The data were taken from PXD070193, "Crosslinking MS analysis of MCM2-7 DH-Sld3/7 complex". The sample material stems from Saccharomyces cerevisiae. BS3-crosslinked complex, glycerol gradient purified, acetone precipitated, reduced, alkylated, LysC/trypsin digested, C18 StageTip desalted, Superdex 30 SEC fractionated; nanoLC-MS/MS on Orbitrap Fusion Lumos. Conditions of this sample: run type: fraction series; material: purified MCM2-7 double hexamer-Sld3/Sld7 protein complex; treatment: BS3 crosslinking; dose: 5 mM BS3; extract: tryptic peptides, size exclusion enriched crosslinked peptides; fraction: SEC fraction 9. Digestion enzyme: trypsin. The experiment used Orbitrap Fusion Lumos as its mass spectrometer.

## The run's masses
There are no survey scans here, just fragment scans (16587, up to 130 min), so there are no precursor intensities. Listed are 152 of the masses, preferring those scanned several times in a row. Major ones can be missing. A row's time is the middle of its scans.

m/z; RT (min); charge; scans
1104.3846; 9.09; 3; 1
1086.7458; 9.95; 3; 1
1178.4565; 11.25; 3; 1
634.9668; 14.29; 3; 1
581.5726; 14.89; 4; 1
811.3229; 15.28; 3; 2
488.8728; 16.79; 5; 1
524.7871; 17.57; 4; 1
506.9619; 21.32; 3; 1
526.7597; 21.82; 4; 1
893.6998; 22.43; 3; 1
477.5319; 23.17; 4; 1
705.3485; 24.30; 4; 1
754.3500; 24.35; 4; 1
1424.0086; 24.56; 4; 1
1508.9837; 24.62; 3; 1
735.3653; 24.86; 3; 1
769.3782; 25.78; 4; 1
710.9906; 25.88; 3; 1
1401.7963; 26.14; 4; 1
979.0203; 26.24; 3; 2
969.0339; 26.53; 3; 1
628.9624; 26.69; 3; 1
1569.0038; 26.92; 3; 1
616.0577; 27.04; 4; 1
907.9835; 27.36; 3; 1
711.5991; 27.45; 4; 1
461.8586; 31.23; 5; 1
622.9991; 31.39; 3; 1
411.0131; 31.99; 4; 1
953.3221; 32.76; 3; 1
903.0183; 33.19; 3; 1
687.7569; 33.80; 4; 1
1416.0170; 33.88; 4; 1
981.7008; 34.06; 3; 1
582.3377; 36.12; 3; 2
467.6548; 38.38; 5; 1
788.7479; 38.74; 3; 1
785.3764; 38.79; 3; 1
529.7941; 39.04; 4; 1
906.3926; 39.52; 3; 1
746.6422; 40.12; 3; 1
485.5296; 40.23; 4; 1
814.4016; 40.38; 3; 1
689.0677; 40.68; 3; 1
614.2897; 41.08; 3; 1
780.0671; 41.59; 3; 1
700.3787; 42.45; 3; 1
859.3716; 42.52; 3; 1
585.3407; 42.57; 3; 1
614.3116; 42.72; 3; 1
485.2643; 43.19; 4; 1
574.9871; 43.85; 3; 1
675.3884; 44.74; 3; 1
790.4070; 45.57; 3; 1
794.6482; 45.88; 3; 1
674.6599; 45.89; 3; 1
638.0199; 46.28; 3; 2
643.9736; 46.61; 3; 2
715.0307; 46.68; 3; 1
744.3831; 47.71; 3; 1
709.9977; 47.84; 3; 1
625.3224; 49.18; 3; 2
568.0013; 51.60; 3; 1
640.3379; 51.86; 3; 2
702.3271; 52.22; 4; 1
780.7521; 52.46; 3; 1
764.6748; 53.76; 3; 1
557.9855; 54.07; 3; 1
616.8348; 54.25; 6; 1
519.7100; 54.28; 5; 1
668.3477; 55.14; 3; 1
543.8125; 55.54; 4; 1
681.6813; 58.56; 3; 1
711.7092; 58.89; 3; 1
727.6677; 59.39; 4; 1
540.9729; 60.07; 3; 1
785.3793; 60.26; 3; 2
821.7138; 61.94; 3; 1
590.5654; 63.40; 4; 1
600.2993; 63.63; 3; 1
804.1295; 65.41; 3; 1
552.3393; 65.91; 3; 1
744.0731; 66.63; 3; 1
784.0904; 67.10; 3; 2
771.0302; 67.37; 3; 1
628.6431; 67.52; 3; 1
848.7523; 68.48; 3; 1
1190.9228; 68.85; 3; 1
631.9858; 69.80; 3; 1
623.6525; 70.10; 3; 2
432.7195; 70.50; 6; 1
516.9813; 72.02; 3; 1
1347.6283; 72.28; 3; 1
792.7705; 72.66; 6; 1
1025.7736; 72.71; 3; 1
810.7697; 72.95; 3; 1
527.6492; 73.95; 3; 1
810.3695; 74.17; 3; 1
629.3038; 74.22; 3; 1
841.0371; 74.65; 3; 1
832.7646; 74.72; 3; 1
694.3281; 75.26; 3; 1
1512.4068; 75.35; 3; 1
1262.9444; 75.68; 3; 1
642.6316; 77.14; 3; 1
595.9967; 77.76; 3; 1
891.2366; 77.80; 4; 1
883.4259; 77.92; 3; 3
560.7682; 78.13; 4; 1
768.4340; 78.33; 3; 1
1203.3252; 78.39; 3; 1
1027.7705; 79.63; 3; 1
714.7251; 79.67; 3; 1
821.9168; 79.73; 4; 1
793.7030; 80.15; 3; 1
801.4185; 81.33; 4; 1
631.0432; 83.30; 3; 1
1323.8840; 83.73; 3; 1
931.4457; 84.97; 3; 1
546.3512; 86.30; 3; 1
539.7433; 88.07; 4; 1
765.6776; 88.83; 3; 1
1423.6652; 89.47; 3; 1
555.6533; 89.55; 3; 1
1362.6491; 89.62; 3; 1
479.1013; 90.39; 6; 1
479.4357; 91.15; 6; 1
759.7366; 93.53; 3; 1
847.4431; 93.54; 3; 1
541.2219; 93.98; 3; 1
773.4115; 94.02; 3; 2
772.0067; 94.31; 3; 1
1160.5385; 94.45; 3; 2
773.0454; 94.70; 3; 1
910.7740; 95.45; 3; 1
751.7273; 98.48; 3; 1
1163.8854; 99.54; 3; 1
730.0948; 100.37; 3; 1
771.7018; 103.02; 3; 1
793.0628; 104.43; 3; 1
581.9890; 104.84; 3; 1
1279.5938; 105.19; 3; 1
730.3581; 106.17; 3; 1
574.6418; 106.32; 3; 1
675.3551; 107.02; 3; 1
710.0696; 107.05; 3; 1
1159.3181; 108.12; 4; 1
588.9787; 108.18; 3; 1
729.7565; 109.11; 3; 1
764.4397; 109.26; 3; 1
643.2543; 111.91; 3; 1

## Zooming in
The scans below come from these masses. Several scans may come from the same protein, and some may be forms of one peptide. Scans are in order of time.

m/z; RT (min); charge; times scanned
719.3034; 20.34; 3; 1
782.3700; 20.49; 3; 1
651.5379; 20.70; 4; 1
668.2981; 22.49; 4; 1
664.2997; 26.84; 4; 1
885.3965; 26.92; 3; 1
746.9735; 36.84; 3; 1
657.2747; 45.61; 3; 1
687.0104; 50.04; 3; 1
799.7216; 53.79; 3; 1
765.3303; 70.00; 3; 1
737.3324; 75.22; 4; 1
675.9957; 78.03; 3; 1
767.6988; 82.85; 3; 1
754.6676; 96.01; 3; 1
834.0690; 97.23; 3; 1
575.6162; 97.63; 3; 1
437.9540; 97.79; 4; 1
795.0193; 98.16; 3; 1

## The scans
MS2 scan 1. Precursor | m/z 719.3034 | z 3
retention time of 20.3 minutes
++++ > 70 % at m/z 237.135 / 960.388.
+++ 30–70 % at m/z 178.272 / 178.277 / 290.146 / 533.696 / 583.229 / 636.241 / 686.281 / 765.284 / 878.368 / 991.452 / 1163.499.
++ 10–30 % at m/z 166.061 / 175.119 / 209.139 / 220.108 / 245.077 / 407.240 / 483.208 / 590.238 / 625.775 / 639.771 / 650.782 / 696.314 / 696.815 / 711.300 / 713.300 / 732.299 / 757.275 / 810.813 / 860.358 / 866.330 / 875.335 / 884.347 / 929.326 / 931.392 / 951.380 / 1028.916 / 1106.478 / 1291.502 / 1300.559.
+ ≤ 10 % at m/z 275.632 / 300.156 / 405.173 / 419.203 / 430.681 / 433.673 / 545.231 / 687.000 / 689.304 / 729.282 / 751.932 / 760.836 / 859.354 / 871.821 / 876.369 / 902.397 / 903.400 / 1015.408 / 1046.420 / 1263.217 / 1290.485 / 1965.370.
Assignment: VHK(+42.01)EC(+57.02)C(+57.02)HGDLLEC(+57.02)ADDR
ID confidence: 0.90
Protein: Albumin (ALB, P02769, Bos taurus), a common contaminant
What each peak is: 960.388 y15²⁺ | 237.135 b2 | 290.146 y2 | 686.281 y16³⁺ | 583.229 b9²⁺ | 1163.499 y10 | 636.241 y5 | 991.452 y8 | 765.284 y6 | 878.368 y7 | 175.119 y1 | 639.771 b10²⁺ | 1106.478 y9 | 407.240 b3 | 875.335 y14²⁺ | 860.358 y7-H2O | 209.139 a2 | 810.813 y13²⁺ | 866.330 y14-H2O²⁺ | 1028.916 y16²⁺ | 713.300 parent-H2O³⁺ | 1300.559 y11 | 951.380 y15-H2O²⁺ | 696.314 b5 | 650.782 y11²⁺ | 760.836 b12²⁺ | 300.156 internal K(+42.01)E | 405.173 y3 | 545.231 y9-NH3²⁺ | 876.369 b14²⁺ | 430.681 y7-H2O²⁺

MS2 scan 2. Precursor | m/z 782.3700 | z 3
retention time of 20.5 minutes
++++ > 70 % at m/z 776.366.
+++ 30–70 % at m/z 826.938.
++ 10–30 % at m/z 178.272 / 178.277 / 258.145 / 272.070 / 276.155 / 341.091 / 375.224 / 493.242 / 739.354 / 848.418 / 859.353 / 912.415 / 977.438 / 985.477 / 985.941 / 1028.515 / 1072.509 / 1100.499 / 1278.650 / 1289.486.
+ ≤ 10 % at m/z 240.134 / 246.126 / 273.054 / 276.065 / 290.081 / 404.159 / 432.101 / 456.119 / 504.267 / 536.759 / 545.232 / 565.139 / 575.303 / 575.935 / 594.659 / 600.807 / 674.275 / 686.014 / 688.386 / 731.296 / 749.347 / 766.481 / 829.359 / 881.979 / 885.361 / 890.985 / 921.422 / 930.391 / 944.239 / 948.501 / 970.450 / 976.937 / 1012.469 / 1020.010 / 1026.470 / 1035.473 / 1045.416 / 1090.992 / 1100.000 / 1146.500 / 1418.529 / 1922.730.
Assignment: EC(+57.02)C(+57.02)DKPLLEKSHC(+57.02)IAEVEK
ID confidence: 0.99
Protein: Albumin (ALB, P02769, Bos taurus), a common contaminant
What each peak is: 776.366 parent-H2O³⁺ | 826.938 y14²⁺ | 848.418 y7 | 739.354 y18³⁺ | 1072.509 y9 | 258.145 y2-H2O | 493.242 y8²⁺ | 276.155 y2 | 985.941 b16²⁺ | 985.477 y8 | 977.438 b16-NH3²⁺ | 375.224 y3 | 1100.499 b18²⁺ M+1 | 912.415 b15-H2O²⁺ | 1028.515 y17²⁺ | 272.070 b2-H2O | 276.065 internal C(+57.02)D | 890.985 y15²⁺ | 1035.473 b17²⁺ | 885.361 b7-H2O | 1090.992 b18-H2O²⁺ | 536.759 y9²⁺ | 432.101 b3-H2O | 504.267 y4 | 976.937 b16-H2O²⁺ | 290.081 b2 | 829.359 b13²⁺ | 575.303 y5 | 881.979 y15-H2O²⁺ | 921.422 b15²⁺ | 1026.470 b17-H2O²⁺ | 749.347 b12²⁺ | 948.501 y16²⁺ | 565.139 b4 | 688.386 y6 | 600.807 y10²⁺ | 404.159 internal C(+57.02)DK | 1020.010 y17-NH3²⁺ | 686.014 y17³⁺ | 1100.000 b18²⁺

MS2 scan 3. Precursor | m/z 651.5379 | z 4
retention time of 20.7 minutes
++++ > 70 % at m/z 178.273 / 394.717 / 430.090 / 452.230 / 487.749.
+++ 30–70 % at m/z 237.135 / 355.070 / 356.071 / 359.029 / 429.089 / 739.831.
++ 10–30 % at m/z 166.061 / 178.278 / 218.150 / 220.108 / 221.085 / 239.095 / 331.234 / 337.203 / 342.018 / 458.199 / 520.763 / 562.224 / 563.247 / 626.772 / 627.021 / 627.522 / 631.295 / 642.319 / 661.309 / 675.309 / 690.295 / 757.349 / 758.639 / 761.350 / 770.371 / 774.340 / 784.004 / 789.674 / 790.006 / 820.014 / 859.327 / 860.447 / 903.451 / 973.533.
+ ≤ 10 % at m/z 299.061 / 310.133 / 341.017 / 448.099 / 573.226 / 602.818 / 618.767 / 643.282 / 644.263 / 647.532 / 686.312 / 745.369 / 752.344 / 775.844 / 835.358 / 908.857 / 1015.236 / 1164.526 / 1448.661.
Assignment: VHKEC(+57.02)C(+57.02)HGDLLEC(+47.98)ADDRADLAK
ID confidence: 0.90
Protein: Albumin (ALB, P02769, Bos taurus), a common contaminant
What each peak is: 487.749 y9²⁺ | 452.230 y8²⁺ | 394.717 y7²⁺ | 237.135 b2 | 739.831 b12²⁺ | 790.006 y20³⁺ M+1 | 337.203 y6²⁺ | 626.772 y21⁴⁺ | 218.150 y2 | 675.309 b11²⁺ | 562.224 b9²⁺ | 903.451 y8 | 458.199 internal ADDR | 627.021 y21⁴⁺ M+1 | 331.234 y3 | 789.674 y20³⁺ | 563.247 y10²⁺ | 835.358 y21³⁺ | 618.767 b10²⁺

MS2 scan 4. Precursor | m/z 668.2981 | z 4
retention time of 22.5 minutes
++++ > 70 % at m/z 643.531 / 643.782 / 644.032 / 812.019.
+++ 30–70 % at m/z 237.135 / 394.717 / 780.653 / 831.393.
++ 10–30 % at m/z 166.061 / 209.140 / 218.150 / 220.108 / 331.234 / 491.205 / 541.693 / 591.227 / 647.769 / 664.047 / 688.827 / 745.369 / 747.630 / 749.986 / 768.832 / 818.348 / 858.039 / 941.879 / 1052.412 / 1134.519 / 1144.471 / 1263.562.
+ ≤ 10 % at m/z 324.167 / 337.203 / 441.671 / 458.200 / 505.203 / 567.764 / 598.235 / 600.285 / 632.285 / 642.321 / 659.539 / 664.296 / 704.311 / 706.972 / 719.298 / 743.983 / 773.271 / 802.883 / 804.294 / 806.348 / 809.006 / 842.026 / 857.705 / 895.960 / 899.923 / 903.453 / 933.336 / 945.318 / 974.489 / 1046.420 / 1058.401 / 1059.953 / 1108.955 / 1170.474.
Compared with scan 3, the neutral mass is about 67.04 Da heavier. The peaks in common include scan 3's b2, y2, y3, y6²⁺, y7²⁺ and y8. Moved by the same mass, divided by the ion's charge: that scan's y20³⁺ to 812.019, y21³⁺ to 857.705, y21⁴⁺ to 643.531.
Assignment: VHK(+58.01)EC(+57.02)C(+57.02)HGDLLEC(+57.02)ADDRADLAK
ID confidence: 0.75
Protein: Albumin (ALB, P02769, Bos taurus), a common contaminant, if the peptide is right
What each peak is: 643.782 y21⁴⁺ M+1 | 812.019 y20³⁺ | 644.032 y21⁴⁺ M+2 | 643.531 y21⁴⁺ | 237.135 b2 | 394.717 y7²⁺ | 831.393 y15²⁺ | 780.653 b19³⁺ | 331.234 y3 | 591.227 b9²⁺ | 647.769 b10²⁺ | 768.832 b12²⁺ | 209.140 a2 | 858.039 y21³⁺ M+1 | 818.348 b20³⁺ | 218.150 y2 | 749.986 y19³⁺ | 664.047 parent-NH3⁴⁺ | 941.879 b15²⁺ | 745.369 y13²⁺ | 1263.562 y11 | 688.827 y12²⁺ | 1134.519 y10 | 704.311 b11²⁺ | 842.026 b21³⁺ | 802.883 y14²⁺ | 899.923 y16²⁺ | 632.285 y11²⁺ | 337.203 y6²⁺ | 567.764 y10²⁺ | 857.705 y21³⁺ | 324.167 internal HK(+58.01) | 706.972 y18³⁺ | 505.203 b7²⁺ | 600.285 y16³⁺ | 974.489 y9 | 1170.474 b19²⁺ | 903.453 y8 | 664.296 parent-NH3⁴⁺ M+1 | 1059.953 y18²⁺ | 458.200 internal ADDR

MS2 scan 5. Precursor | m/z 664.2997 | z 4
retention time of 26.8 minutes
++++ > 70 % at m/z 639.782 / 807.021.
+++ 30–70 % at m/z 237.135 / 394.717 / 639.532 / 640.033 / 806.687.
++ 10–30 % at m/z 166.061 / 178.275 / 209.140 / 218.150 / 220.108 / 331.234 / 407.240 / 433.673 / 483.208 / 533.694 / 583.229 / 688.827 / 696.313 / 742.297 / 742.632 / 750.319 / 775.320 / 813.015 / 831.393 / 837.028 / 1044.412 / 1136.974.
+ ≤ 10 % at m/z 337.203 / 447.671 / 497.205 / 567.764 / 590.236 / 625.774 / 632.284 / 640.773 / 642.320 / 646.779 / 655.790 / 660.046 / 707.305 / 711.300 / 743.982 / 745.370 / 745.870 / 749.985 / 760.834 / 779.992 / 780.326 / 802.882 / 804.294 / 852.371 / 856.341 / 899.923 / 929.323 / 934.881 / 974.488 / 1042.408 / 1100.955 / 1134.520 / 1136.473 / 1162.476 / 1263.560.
Relative to scan 1, the neutral mass is about 498.28 Da heavier. Recurring here: scan 1's b2, b3, b5, b9²⁺ and b12²⁺. Moved by the same mass, divided by the ion's charge: that scan's y5 to 1134.520 (y10 here), y6 to 1263.560 (y11 here), y11²⁺ to 899.923 (y16²⁺ here), y16³⁺ to 852.371 (y21³⁺ here).
Assignment: VHK(+42.01)EC(+57.02)C(+57.02)HGDLLEC(+57.02)ADDRADLAK
ID confidence: 0.90
Protein: Albumin (ALB, P02769, Bos taurus), a common contaminant
What each peak is: 807.021 y20³⁺ M+1 | 639.782 y21⁴⁺ M+1 | 237.135 b2 | 640.033 y21⁴⁺ M+2 | 639.532 y21⁴⁺ | 806.687 y20³⁺ | 394.717 y7²⁺ | 831.393 y15²⁺ | 775.320 b19³⁺ | 331.234 y3 | 583.229 b9²⁺ | 750.319 y19³⁺ M+1 | 407.240 b3 | 688.827 y12²⁺ | 218.150 y2 | 209.140 a2 | 813.015 b20³⁺ | 696.313 b5 | 760.834 b12²⁺ | 745.870 y13²⁺ M+1 | 1134.520 y10 | 745.370 y13²⁺ | 749.985 y19³⁺ | 567.764 y10²⁺ | 802.882 y14²⁺ | 497.205 b7²⁺ | 899.923 y16²⁺ | 660.046 parent-NH3⁴⁺ | 1263.560 y11 | 1162.476 b19²⁺ | 974.488 y9 | 852.371 y21³⁺ | 337.203 y6²⁺ | 856.341 b6 | 632.284 y11²⁺

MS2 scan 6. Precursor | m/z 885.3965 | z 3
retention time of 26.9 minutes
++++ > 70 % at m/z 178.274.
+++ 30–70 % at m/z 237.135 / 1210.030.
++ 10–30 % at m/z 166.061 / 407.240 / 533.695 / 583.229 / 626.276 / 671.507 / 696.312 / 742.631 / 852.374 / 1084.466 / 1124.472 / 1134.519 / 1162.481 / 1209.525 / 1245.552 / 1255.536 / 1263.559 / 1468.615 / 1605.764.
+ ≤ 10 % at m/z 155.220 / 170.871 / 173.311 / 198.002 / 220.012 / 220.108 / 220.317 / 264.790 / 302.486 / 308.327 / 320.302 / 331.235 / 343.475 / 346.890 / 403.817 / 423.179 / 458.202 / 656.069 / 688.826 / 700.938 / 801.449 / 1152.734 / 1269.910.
Assignment: VHK(+42.01)EC(+57.02)C(+57.02)HGDLLEC(+57.02)ADDRADLAK
ID confidence: 0.40
Protein: Albumin (ALB, P02769, Bos taurus), a common contaminant, if the peptide is right
What each peak is: 237.135 b2 | 1210.030 y20²⁺ M+1 | 1263.559 y11 | 407.240 b3 | 696.312 b5 | 583.229 b9²⁺ | 852.374 y21³⁺ | 1209.525 y20²⁺ | 1134.519 y10 | 1124.472 y19²⁺ | 1245.552 y11-H2O | 1162.481 b19²⁺ | 688.826 y12²⁺ | 458.202 internal ADDR | 331.235 y3

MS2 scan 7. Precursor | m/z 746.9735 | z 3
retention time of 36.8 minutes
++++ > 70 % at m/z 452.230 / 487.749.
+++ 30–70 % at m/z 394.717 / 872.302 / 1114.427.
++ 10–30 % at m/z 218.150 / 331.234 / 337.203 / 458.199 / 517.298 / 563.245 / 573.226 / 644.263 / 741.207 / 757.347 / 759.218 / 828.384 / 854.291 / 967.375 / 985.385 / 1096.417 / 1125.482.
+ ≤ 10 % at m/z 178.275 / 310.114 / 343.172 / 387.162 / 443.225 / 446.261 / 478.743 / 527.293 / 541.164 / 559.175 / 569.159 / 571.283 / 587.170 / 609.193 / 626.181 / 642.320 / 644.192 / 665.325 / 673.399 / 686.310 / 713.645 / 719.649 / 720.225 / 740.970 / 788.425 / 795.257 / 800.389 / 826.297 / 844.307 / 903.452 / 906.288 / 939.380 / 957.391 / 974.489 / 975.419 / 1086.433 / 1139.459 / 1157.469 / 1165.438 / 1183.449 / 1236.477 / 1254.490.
Relative to scan 3, the neutral mass is about 364.22 Da lighter. Shared peaks include that scan's y2, y3, y6²⁺, y7²⁺, y8, y8²⁺, y9²⁺ and y10²⁺.
Assignment: EC(+57.02)C(+57.02)HGDLLEC(+47.98)ADDRADLAK
ID confidence: 0.90
Protein: Albumin (ALB, P02769, Bos taurus), a common contaminant
What each peak is: 452.230 y8²⁺ | 487.749 y9²⁺ | 394.717 y7²⁺ | 1114.427 b9 | 872.302 b7 | 1096.417 b9-H2O | 854.291 b7-H2O | 741.207 b6-H2O | 985.385 b8 | 759.218 b6 | 967.375 b8-H2O | 563.245 y10²⁺ | 218.150 y2 | 331.234 y3 | 337.203 y6²⁺ | 458.199 internal ADDR | 517.298 y5 | 1125.482 y10 | 844.307 a7 | 903.452 y8 | 446.261 y4 | 788.425 y7 | 569.159 b4-H2O | 587.170 b4 | 957.391 a8 | 443.225 y8-H2O²⁺ | 387.162 internal DDR | 343.172 internal DRA | 673.399 y6 | 974.489 y9 | 478.743 y9-H2O²⁺ | 740.970 parent-H2O³⁺ | 644.192 b5 | 626.181 b5-H2O | 559.175 a4 | 310.114 internal HGD | 1086.433 a9 | 975.419 y17²⁺

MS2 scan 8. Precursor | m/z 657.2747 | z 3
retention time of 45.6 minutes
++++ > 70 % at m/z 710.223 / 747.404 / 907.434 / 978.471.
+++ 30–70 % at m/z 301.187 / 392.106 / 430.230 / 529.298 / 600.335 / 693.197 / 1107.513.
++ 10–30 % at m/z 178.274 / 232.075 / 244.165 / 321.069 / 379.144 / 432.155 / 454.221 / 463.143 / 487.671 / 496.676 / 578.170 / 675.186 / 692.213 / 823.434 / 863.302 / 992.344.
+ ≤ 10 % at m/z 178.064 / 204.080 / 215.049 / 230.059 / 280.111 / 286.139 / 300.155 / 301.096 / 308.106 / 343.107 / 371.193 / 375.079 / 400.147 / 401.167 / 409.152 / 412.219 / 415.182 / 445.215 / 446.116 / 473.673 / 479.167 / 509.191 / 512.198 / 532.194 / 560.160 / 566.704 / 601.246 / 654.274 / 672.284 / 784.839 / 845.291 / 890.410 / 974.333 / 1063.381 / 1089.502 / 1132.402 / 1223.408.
Assignment: C(+57.02)C(+57.02)AADDK(+42.01)EAC(+57.02)FAVEGPK
ID confidence: 0.90
Protein: Albumin (ALB, P02769, Bos taurus), a common contaminant
What each peak is: 907.434 y8 | 747.404 y7 | 978.471 y9 | 600.335 y6 | 301.187 y3 | 1107.513 y10 | 693.197 b6 | 430.230 y4 | 392.106 b3 | 529.298 y5 | 463.143 b4 | 863.302 b7 | 321.069 b2 | 578.170 b5 | 432.155 b7²⁺ | 496.676 b8²⁺ | 454.221 y8²⁺ | 992.344 b8 | 487.671 b8-H2O²⁺ | 379.144 internal AC(+57.02)F | 244.165 y2 | 675.186 b6-H2O | 232.075 internal C(+57.02)A | 1089.502 y10-H2O | 280.111 internal C(+57.02)F-CO | 1063.381 b9 | 300.155 internal K(+42.01)E | 412.219 y4-H2O | 845.291 b7-H2O | 532.194 b9²⁺ | 415.182 internal DK(+42.01)E | 286.139 internal DK(+42.01) | 974.333 b8-H2O | 204.080 internal C(+57.02)A-CO | 308.106 internal C(+57.02)F | 445.215 y8-H2O²⁺ | 560.160 b5-H2O | 371.193 internal K(+42.01)EA | 401.167 internal DDK(+42.01) | 890.410 y8-NH3 | 1223.408 b10

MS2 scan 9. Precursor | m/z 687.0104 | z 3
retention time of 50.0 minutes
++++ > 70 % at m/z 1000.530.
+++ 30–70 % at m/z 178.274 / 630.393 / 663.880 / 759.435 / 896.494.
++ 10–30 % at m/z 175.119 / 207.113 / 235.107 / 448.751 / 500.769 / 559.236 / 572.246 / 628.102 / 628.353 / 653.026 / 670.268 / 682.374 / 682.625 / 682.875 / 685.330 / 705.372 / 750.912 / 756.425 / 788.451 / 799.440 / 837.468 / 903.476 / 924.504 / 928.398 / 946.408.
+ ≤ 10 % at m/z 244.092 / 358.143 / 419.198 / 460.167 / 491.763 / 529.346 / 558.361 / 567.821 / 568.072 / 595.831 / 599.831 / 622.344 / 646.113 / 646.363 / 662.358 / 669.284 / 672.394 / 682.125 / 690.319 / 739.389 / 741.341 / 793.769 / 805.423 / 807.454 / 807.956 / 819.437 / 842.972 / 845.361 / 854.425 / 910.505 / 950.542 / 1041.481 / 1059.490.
Assignment: TFHADIC(+57.02)TLPDTEK(+42.01)QIK
ID confidence: 0.60
Alternative assignments: TFHADIC(+57.02)TLPDTEKQIK(+42.01) (confidence 0.35)
Protein: Albumin (ALB, P02769, Bos taurus), a common contaminant
What each peak is under the best match: 1000.530 y8 | 500.769 y8²⁺ | 928.398 b8-H2O | 946.408 b8 | 685.330 b6 | 572.246 b5 | 788.451 y6 | 903.476 y7 | 741.341 internal PDTEK(+42.01)Q | 845.361 b7 | 558.361 y4 | 491.763 y8-H2O²⁺ | 1041.481 b9-H2O | 1059.490 b9

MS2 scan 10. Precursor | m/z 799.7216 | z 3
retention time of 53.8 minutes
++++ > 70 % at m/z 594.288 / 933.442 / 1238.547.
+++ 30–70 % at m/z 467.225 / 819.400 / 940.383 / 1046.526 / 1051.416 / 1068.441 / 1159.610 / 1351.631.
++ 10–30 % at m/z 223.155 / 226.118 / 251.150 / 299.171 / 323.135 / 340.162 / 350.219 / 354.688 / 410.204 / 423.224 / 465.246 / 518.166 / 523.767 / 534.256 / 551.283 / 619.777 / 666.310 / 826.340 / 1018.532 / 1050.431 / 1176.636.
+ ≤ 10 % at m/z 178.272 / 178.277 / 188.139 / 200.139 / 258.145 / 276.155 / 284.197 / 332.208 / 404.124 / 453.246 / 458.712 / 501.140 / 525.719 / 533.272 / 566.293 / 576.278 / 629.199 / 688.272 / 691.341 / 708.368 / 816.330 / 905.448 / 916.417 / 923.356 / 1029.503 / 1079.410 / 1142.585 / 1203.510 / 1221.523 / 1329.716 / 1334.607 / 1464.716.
Assignment: HLVDEPQNLIK(+42.01)QNC(+57.02)DQFEK
ID confidence: 0.90
Protein: Albumin (ALB, P02769, Bos taurus), a common contaminant
What each peak is: 594.288 b5 | 1238.547 y9 | 933.442 b8 | 1046.526 b9 | 940.383 y7 | 819.400 b7 | 1159.610 b10 | 1068.441 y8 | 1051.416 y8-NH3 | 467.225 b8²⁺ | 1351.631 y10 | 523.767 b9²⁺ | 251.150 b2 | 826.340 y6 | 340.162 internal PQN | 423.224 y3 | 465.246 b4 | 666.310 y5 | 410.204 b7²⁺ | 299.171 internal K(+42.01)Q | 551.283 y4 | 619.777 y9²⁺ | 226.118 internal PQ | 1018.532 a9 | 223.155 a2 | 1050.431 y8-H2O | 350.219 b3 | 518.166 internal QNC(+57.02)D | 534.256 y4-NH3 | 258.145 y2-H2O | 276.155 y2 | 1029.503 b9-NH3 | 1329.716 b11 | 284.197 internal IK(+42.01) | 332.208 b3-H2O | 923.356 y7-NH3 | 576.278 b5-H2O | 1221.523 y9-NH3 | 691.341 b6 | 566.293 a5 | 453.246 internal PQNL | 1142.585 b10-NH3 | 905.448 a8 | 916.417 b8-NH3 | 458.712 b8-NH3²⁺ | 525.719 y8-H2O²⁺ | 404.124 internal C(+57.02)DQ | 1464.716 y11 | 533.272 y4-H2O | 1334.607 y10-NH3

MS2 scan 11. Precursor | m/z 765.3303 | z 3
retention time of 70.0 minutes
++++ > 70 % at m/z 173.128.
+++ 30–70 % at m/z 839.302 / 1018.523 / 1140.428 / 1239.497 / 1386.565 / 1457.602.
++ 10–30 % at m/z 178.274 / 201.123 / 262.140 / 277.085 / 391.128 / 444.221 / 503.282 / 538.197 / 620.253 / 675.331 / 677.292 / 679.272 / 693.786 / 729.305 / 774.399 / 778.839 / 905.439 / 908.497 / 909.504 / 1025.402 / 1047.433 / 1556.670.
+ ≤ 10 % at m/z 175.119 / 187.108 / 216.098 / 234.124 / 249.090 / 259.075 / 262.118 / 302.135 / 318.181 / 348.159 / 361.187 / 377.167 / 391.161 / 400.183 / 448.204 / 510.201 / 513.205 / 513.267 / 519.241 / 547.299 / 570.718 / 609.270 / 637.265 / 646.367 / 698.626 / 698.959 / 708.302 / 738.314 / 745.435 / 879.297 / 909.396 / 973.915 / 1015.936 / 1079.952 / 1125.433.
Assignment: TVM(+15.99)ENFVAFVDK(+58.01)C(+57.02)C(+57.02)AADDK
ID confidence: 0.75
Protein: Albumin (ALB, P02769, Bos taurus), a common contaminant, if the peptide is right
What each peak is: 173.128 a2 | 1140.428 y9 | 1457.602 y12 | 1386.565 y11 | 1239.497 y10 | 839.302 y7 | 1047.433 y17²⁺ | 262.140 y2 | 1025.402 y8 | 201.123 b2 | 538.197 internal M(+15.99)ENF | 729.305 y12²⁺ | 277.085 internal M(+15.99)E | 1556.670 y13 | 391.128 internal M(+15.99)EN | 679.272 y6 | 620.253 y10²⁺ | 693.786 y11²⁺ | 778.839 y13²⁺ | 377.167 y3 | 570.718 y9²⁺ | 698.959 y17³⁺ M+1 | 348.159 b3 | 909.396 y15²⁺ | 391.161 internal ENF | 234.124 internal NF-CO | 519.241 y5 | 262.118 internal NF | 973.915 y16²⁺ | 302.135 internal DK(+58.01) | 448.204 y4 | 318.181 internal FVA | 738.314 b6 | 513.205 y8²⁺ | 259.075 internal M(+15.99)E-H2O | 249.090 internal M(+15.99)E-CO | 698.626 y17³⁺ | 361.187 internal NFV

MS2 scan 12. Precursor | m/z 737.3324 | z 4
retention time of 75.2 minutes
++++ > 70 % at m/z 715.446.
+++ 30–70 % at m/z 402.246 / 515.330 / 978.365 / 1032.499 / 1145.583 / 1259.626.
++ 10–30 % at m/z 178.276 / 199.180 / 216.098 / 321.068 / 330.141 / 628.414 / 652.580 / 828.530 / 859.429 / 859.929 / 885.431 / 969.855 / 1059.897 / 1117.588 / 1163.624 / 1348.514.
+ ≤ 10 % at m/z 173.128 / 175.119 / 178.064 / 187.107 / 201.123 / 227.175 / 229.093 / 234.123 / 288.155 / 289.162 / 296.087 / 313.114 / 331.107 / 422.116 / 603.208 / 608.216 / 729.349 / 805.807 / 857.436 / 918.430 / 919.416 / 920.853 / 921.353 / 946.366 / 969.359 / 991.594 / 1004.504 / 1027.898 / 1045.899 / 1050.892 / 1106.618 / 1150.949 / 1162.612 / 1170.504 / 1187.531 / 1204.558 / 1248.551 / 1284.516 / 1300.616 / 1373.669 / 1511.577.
Assignment: C(+57.02)C(+57.02)TK(+58.01)PESERM(+15.99)PC(+57.02)TEDYLSLILNR
ID confidence: 0.70
Protein: Albumin (ALB, P02769, Bos taurus), a common contaminant, if the peptide is right
What each peak is: 715.446 y6 | 515.330 y4 | 978.365 b15²⁺ | 402.246 y3 | 628.414 y5 | 1059.897 b16²⁺ | 828.530 y7 | 969.855 b15-NH3²⁺ | 652.580 b15³⁺ | 199.180 internal LI-CO | 321.068 b2 | 422.116 b3 | 289.162 y2 | 175.119 y1 | 173.128 internal LS-CO | 1150.949 b18-H2O²⁺ | 1106.618 y9 | 969.359 b15-H2O²⁺ | 201.123 internal LS | 921.353 b14²⁺ M+1 | 288.155 internal TK(+58.01) | 603.208 internal PC(+57.02)TED | 805.807 b12²⁺ | 991.594 y8 | 1050.892 b16-H2O²⁺ | 608.216 b4 | 920.853 b14²⁺ | 227.175 internal LI

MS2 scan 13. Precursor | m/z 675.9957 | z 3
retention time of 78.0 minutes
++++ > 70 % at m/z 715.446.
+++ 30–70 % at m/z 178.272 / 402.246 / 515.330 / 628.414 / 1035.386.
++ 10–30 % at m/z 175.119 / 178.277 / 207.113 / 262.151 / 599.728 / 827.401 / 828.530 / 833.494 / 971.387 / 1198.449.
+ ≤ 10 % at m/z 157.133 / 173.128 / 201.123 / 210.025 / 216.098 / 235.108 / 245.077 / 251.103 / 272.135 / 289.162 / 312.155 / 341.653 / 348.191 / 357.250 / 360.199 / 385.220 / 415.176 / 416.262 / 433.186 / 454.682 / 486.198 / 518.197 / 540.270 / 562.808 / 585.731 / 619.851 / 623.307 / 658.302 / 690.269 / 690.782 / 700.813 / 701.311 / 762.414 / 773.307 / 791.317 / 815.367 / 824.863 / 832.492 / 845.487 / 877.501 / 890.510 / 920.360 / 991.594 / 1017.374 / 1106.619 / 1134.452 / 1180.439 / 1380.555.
Assignment: ERM(+15.99)PC(+57.02)TEDYLSLILNR
ID confidence: 0.99
Protein: Albumin (ALB, P02769, Bos taurus), a common contaminant
What each peak is: 715.446 y6 | 515.330 y4 | 1035.386 b8 | 402.246 y3 | 628.414 y5 | 828.530 y7 | 1198.449 b9 | 175.119 y1 | 971.387 b8-CH4SO | 599.728 b9²⁺ | 1380.555 b11-H2O | 1106.619 y9 | 518.197 b8²⁺ | 991.594 y8 | 1134.452 b9-CH4SO | 289.162 y2 | 415.176 b3-H2O | 173.128 internal LS-CO | 1017.374 b8-H2O | 433.186 b3 | 773.307 b6-H2O | 201.123 internal LS | 920.360 b7 | 272.135 y2-NH3 | 245.077 internal ED | 1180.439 b9-H2O | 690.269 b5 | 791.317 b6 | 690.782 b11-H2O²⁺ | 385.220 y3-NH3

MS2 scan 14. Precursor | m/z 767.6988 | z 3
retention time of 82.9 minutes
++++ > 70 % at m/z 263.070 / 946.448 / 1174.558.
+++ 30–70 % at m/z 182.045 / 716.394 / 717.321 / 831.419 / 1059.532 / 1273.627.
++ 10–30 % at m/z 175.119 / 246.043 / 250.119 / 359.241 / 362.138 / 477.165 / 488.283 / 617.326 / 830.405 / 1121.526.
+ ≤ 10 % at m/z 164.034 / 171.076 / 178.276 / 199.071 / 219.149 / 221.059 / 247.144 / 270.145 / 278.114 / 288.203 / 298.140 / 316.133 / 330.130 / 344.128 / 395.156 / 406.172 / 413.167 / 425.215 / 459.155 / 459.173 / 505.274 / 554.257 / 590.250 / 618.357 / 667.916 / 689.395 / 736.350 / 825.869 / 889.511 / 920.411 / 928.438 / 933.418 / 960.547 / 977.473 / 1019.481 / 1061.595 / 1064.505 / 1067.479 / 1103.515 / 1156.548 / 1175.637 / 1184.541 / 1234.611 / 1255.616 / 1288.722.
Assignment: NYQEAKDAFLGSFLYEYSR
ID confidence: 0.99
Protein: Albumin (ALB, P02769, Bos taurus), a common contaminant
What each peak is: 717.321 y5 | 1121.526 y9 | 830.405 y6 | 175.119 y1 | 250.119 a2 | 554.257 y4 | 1067.479 b9 | 977.473 y7 | 920.411 b8 | 1064.505 y8 | 425.215 y3 | 1234.611 y10 | 736.350 b13²⁺ | 406.172 b3 | 278.114 b2 | 1103.515 y9-H2O

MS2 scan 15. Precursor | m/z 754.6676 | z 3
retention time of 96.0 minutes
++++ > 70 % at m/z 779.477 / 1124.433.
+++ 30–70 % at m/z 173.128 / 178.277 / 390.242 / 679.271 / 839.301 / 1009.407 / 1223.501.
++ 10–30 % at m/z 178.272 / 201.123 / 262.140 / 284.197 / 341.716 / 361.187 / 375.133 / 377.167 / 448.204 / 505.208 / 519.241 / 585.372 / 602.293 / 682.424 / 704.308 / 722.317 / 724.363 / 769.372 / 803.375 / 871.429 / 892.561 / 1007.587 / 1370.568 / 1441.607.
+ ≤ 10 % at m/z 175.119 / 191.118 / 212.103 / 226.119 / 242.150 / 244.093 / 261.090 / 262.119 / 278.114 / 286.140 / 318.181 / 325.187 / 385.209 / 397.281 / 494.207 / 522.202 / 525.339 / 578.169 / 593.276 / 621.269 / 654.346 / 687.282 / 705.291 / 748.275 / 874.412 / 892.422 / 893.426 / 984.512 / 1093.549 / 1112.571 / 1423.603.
Assignment: TVMENFVAFVDK(+42.01)C(+57.02)C(+57.02)AADDK
ID confidence: 0.90
Protein: Albumin (ALB, P02769, Bos taurus), a common contaminant
What each peak is: 1124.433 y9 | 173.128 a2 | 839.301 y7 | 679.271 y6 | 1223.501 y10 | 1009.407 y8 | 262.140 y2 | 448.204 y4 | 1441.607 y12 | 1370.568 y11 | 377.167 y3 | 201.123 b2 | 722.317 b6 | 519.241 y5 | 375.133 internal MEN | 704.308 b6-H2O | 361.187 internal NFV | 803.375 b7-H2O | 505.208 y8²⁺ | 262.119 internal NF | 705.291 b6-NH3 | 522.202 internal MENF | 874.412 b8-H2O | 286.140 internal DK(+42.01) | 893.426 b8 M+1 | 892.422 b8 | 318.181 internal FVA | 385.209 internal VDK(+42.01) | 261.090 internal ME | 1423.603 y12-H2O | 244.093 internal EN

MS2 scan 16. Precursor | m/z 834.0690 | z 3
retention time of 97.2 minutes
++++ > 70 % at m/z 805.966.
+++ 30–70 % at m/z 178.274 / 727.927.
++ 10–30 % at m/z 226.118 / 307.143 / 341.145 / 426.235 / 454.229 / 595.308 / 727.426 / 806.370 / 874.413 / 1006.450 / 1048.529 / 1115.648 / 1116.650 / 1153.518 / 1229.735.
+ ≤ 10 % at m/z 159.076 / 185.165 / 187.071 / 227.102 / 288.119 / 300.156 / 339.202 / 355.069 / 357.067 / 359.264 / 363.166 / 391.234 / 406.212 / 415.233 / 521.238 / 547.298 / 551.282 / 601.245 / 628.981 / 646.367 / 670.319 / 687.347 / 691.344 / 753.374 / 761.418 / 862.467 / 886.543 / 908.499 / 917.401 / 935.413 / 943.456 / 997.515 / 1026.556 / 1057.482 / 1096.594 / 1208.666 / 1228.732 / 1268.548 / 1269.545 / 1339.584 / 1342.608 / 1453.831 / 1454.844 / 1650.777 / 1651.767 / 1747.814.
Assignment: DAIPENLPPLTADFAEDK(+42.01)DVC(+57.02)K
ID confidence: 0.90
Protein: Albumin (ALB, P02769, Bos taurus), a common contaminant
What each peak is: 874.413 y15²⁺ | 1006.450 y8 | 341.145 internal PEN | 595.308 internal PPLTAD | 454.229 internal IPEN | 307.143 y2 | 806.370 y6 | 1153.518 y9 | 1747.814 y15 | 935.413 y7 | 691.344 y5 | 551.282 internal PENLP | 521.238 y4 | 159.076 a2 | 753.374 b7 | 1651.767 y14 M+1 | 187.071 b2 | 1339.584 y11 | 1650.777 y14 | 406.212 y3 | 288.119 internal TAD | 300.156 b3 | 917.401 y7-H2O | 1269.545 y10 M+1 | 1268.548 y10

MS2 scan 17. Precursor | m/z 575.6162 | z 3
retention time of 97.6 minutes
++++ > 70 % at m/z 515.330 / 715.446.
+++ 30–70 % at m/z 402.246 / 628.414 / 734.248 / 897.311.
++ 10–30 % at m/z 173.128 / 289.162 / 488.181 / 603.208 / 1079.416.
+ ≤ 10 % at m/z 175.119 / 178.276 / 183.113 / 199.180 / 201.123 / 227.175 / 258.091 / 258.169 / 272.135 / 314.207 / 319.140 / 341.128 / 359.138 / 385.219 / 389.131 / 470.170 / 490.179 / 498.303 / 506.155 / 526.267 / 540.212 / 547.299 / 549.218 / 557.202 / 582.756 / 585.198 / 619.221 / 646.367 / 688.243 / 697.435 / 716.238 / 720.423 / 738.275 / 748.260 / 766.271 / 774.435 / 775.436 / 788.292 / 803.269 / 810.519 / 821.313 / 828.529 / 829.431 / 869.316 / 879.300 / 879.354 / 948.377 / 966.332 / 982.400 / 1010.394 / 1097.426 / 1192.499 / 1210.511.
Relative to scan 13, the neutral mass is about 301.14 Da lighter. Shared peaks include that scan's y1, y2, y3, y4, y5, y6 and y7. Moved by the same mass: scan 13's b5 to 389.131 (b3 here), b6 to 490.179 (b4 here), b7 to 619.221 (b5 here), b8 to 734.248 (b6 here), b9 to 897.311 (b7 here).
Assignment: MPC(+57.02)TEDYLSLILNR
ID confidence: 0.98
Protein: Albumin (ALB, P02769, Bos taurus), a common contaminant
What each peak is: 715.446 y6 | 515.330 y4 | 402.246 y3 | 734.248 b6 | 897.311 b7 | 628.414 y5 | 1079.416 b9-H2O | 603.208 internal PC(+57.02)TED | 289.162 y2 | 173.128 internal LS-CO | 488.181 internal PC(+57.02)TE | 869.316 a7 | 175.119 y1 | 879.300 b7-H2O | 828.529 y7 | 766.271 internal PC(+57.02)TEDY | 1010.394 b8 | 272.135 y2-NH3 | 201.123 internal LS | 1097.426 b9 | 199.180 internal LI-CO | 716.238 b6-H2O | 385.219 y3-NH3 | 619.221 b5 | 697.435 y6-H2O | 258.091 internal PC(+57.02) | 359.138 internal PC(+57.02)T | 258.169 y4²⁺ | 498.303 y4-NH3 | 389.131 b3 | 1192.499 b10-H2O | 314.207 internal LSL | 227.175 internal LI | 1210.511 b10 | 490.179 b4 | 982.400 a8 | 506.155 internal C(+57.02)TED | 183.113 internal LS-H2O | 341.128 internal PC(+57.02)T-H2O | 810.519 y7-H2O

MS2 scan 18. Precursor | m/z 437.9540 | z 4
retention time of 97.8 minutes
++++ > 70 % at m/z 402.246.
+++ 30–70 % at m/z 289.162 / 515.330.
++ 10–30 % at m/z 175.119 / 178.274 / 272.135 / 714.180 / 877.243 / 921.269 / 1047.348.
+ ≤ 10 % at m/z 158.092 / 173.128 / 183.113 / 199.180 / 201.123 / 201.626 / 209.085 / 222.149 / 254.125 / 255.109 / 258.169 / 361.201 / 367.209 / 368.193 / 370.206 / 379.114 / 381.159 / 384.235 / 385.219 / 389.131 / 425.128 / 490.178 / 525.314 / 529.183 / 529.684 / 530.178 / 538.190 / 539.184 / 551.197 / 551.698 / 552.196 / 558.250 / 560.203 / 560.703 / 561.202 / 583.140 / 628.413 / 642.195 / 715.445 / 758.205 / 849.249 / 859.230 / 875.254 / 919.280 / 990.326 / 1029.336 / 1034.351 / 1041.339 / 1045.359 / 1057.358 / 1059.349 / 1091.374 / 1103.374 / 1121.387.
Relative to scan 17, the neutral mass is about 23.96 Da heavier. The peaks in common include that scan's b4, y1, y2, y3, y4, y4²⁺, y5 and y6. Moved by the same mass: scan 17's b6 to 758.205, b7 to 921.269, b8 to 1034.351, b9 to 1121.387.
Assignment: MPC(+57.02)TEDYLSLILNR and an aluminium ion in place of three protons (+23.958 Da), position not fixed by the fragments
ID confidence: 0.90
Protein: Albumin (ALB, P02769, Bos taurus), a common contaminant
What each peak is: 402.246 y3 | 289.162 y2 | 515.330 y4 | 175.119 y1 | 272.135 y2-NH3 | 921.269 b7 | 385.219 y3-NH3 | 1103.374 b9-H2O | 201.626 y3²⁺ | 1034.351 b8 | 758.205 b6 | 628.413 y5 | 715.445 y6 | 490.178 b4 | 389.131 b3 | 173.128 internal LS-CO | 384.235 y3-H2O | 183.113 internal LS-H2O | 158.092 y1-NH3 | 1121.387 b9 | 201.123 internal LS | 258.169 y4²⁺

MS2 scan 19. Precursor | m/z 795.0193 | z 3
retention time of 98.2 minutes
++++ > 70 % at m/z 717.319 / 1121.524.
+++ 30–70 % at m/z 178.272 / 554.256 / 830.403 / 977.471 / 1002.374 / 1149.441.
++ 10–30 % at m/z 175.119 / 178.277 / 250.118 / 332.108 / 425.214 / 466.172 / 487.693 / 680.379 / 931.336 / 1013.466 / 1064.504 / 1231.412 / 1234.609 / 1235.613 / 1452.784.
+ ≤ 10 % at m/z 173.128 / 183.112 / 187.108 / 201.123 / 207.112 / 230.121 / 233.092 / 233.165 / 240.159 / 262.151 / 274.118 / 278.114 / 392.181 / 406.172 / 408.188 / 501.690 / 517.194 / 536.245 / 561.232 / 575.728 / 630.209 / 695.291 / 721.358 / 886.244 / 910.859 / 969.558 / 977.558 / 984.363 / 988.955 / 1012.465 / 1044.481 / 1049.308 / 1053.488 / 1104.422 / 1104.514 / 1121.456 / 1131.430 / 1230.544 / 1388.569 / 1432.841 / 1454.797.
Assignment: N(+0.98)Y(+79.97)QEAKDAFLGSFLYEYSR at M+1
ID confidence: 0.55
Alternative assignments: NY(+79.97)QEAKDAFLGSFLYEYSR at M+2 (confidence 0.25); NY(+79.97)Q(+0.98)EAKDAFLGSFLYEYSR at M+1 (confidence 0.05)
Protein: Albumin (ALB, P02769, Bos taurus), a common contaminant
What each peak is under the best match: 717.319 y5 | 1121.524 y9 | 830.403 y6 | 977.471 y7 | 554.256 y4 | 175.119 y1 | 425.214 y3 | 1064.504 y8 | 1235.613 y10 M+1 | 1234.609 y10 | 262.151 y2 | 408.188 y3-NH3 | 536.245 y4-H2O

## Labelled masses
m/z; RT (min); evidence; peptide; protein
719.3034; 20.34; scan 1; VHK(+42.01)EC(+57.02)C(+57.02)HGDLLEC(+57.02)ADDR; ALB of Bos taurus, a contaminant
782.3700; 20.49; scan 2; EC(+57.02)C(+57.02)DKPLLEKSHC(+57.02)IAEVEK; ALB of Bos taurus, a contaminant
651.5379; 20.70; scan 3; VHKEC(+57.02)C(+57.02)HGDLLEC(+47.98)ADDRADLAK; ALB of Bos taurus, a contaminant
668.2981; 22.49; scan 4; VHK(+58.01)EC(+57.02)C(+57.02)HGDLLEC(+57.02)ADDRADLAK (uncertain); ALB of Bos taurus, a contaminant, if the peptide is right
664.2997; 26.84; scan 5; VHK(+42.01)EC(+57.02)C(+57.02)HGDLLEC(+57.02)ADDRADLAK; ALB of Bos taurus, a contaminant
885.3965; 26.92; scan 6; VHK(+42.01)EC(+57.02)C(+57.02)HGDLLEC(+57.02)ADDRADLAK (only a guess); ALB of Bos taurus, a contaminant, if the peptide is right
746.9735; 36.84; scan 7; EC(+57.02)C(+57.02)HGDLLEC(+47.98)ADDRADLAK; ALB of Bos taurus, a contaminant
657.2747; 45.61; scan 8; C(+57.02)C(+57.02)AADDK(+42.01)EAC(+57.02)FAVEGPK; ALB of Bos taurus, a contaminant
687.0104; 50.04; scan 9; TFHADIC(+57.02)TLPDTEK(+42.01)QIK (site uncertain); ALB of Bos taurus, a contaminant
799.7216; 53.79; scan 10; HLVDEPQNLIK(+42.01)QNC(+57.02)DQFEK; ALB of Bos taurus, a contaminant
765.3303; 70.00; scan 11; TVM(+15.99)ENFVAFVDK(+58.01)C(+57.02)C(+57.02)AADDK (uncertain); ALB of Bos taurus, a contaminant, if the peptide is right
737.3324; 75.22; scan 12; C(+57.02)C(+57.02)TK(+58.01)PESERM(+15.99)PC(+57.02)TEDYLSLILNR (uncertain); ALB of Bos taurus, a contaminant, if the peptide is right
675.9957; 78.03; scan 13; ERM(+15.99)PC(+57.02)TEDYLSLILNR; ALB of Bos taurus, a contaminant
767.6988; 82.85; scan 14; NYQEAKDAFLGSFLYEYSR; ALB of Bos taurus, a contaminant
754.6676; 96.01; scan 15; TVMENFVAFVDK(+42.01)C(+57.02)C(+57.02)AADDK; ALB of Bos taurus, a contaminant
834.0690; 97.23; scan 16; DAIPENLPPLTADFAEDK(+42.01)DVC(+57.02)K; ALB of Bos taurus, a contaminant
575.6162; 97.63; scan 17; MPC(+57.02)TEDYLSLILNR; ALB of Bos taurus, a contaminant
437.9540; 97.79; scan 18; MPC(+57.02)TEDYLSLILNR + an aluminium ion in place of three protons (+23.958 Da) (site open); ALB of Bos taurus, a contaminant
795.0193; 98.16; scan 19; N(+0.98)Y(+79.97)QEAKDAFLGSFLYEYSR at M+1 (uncertain); ALB of Bos taurus, a contaminant

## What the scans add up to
- Scans 1, 2, 3, 5, 7, 8, 9, 10, 13, 14, 15, 16, 17, 18 and 19: 12 peptides of Albumin (ALB, P02769, Bos taurus), a common contaminant. These scans cover residues 264-285, 300-359, 402-420, 467-482, 531-547 and 569-597 of its 607 residues. Scans 4, 6, 11 and 12 may belong here too.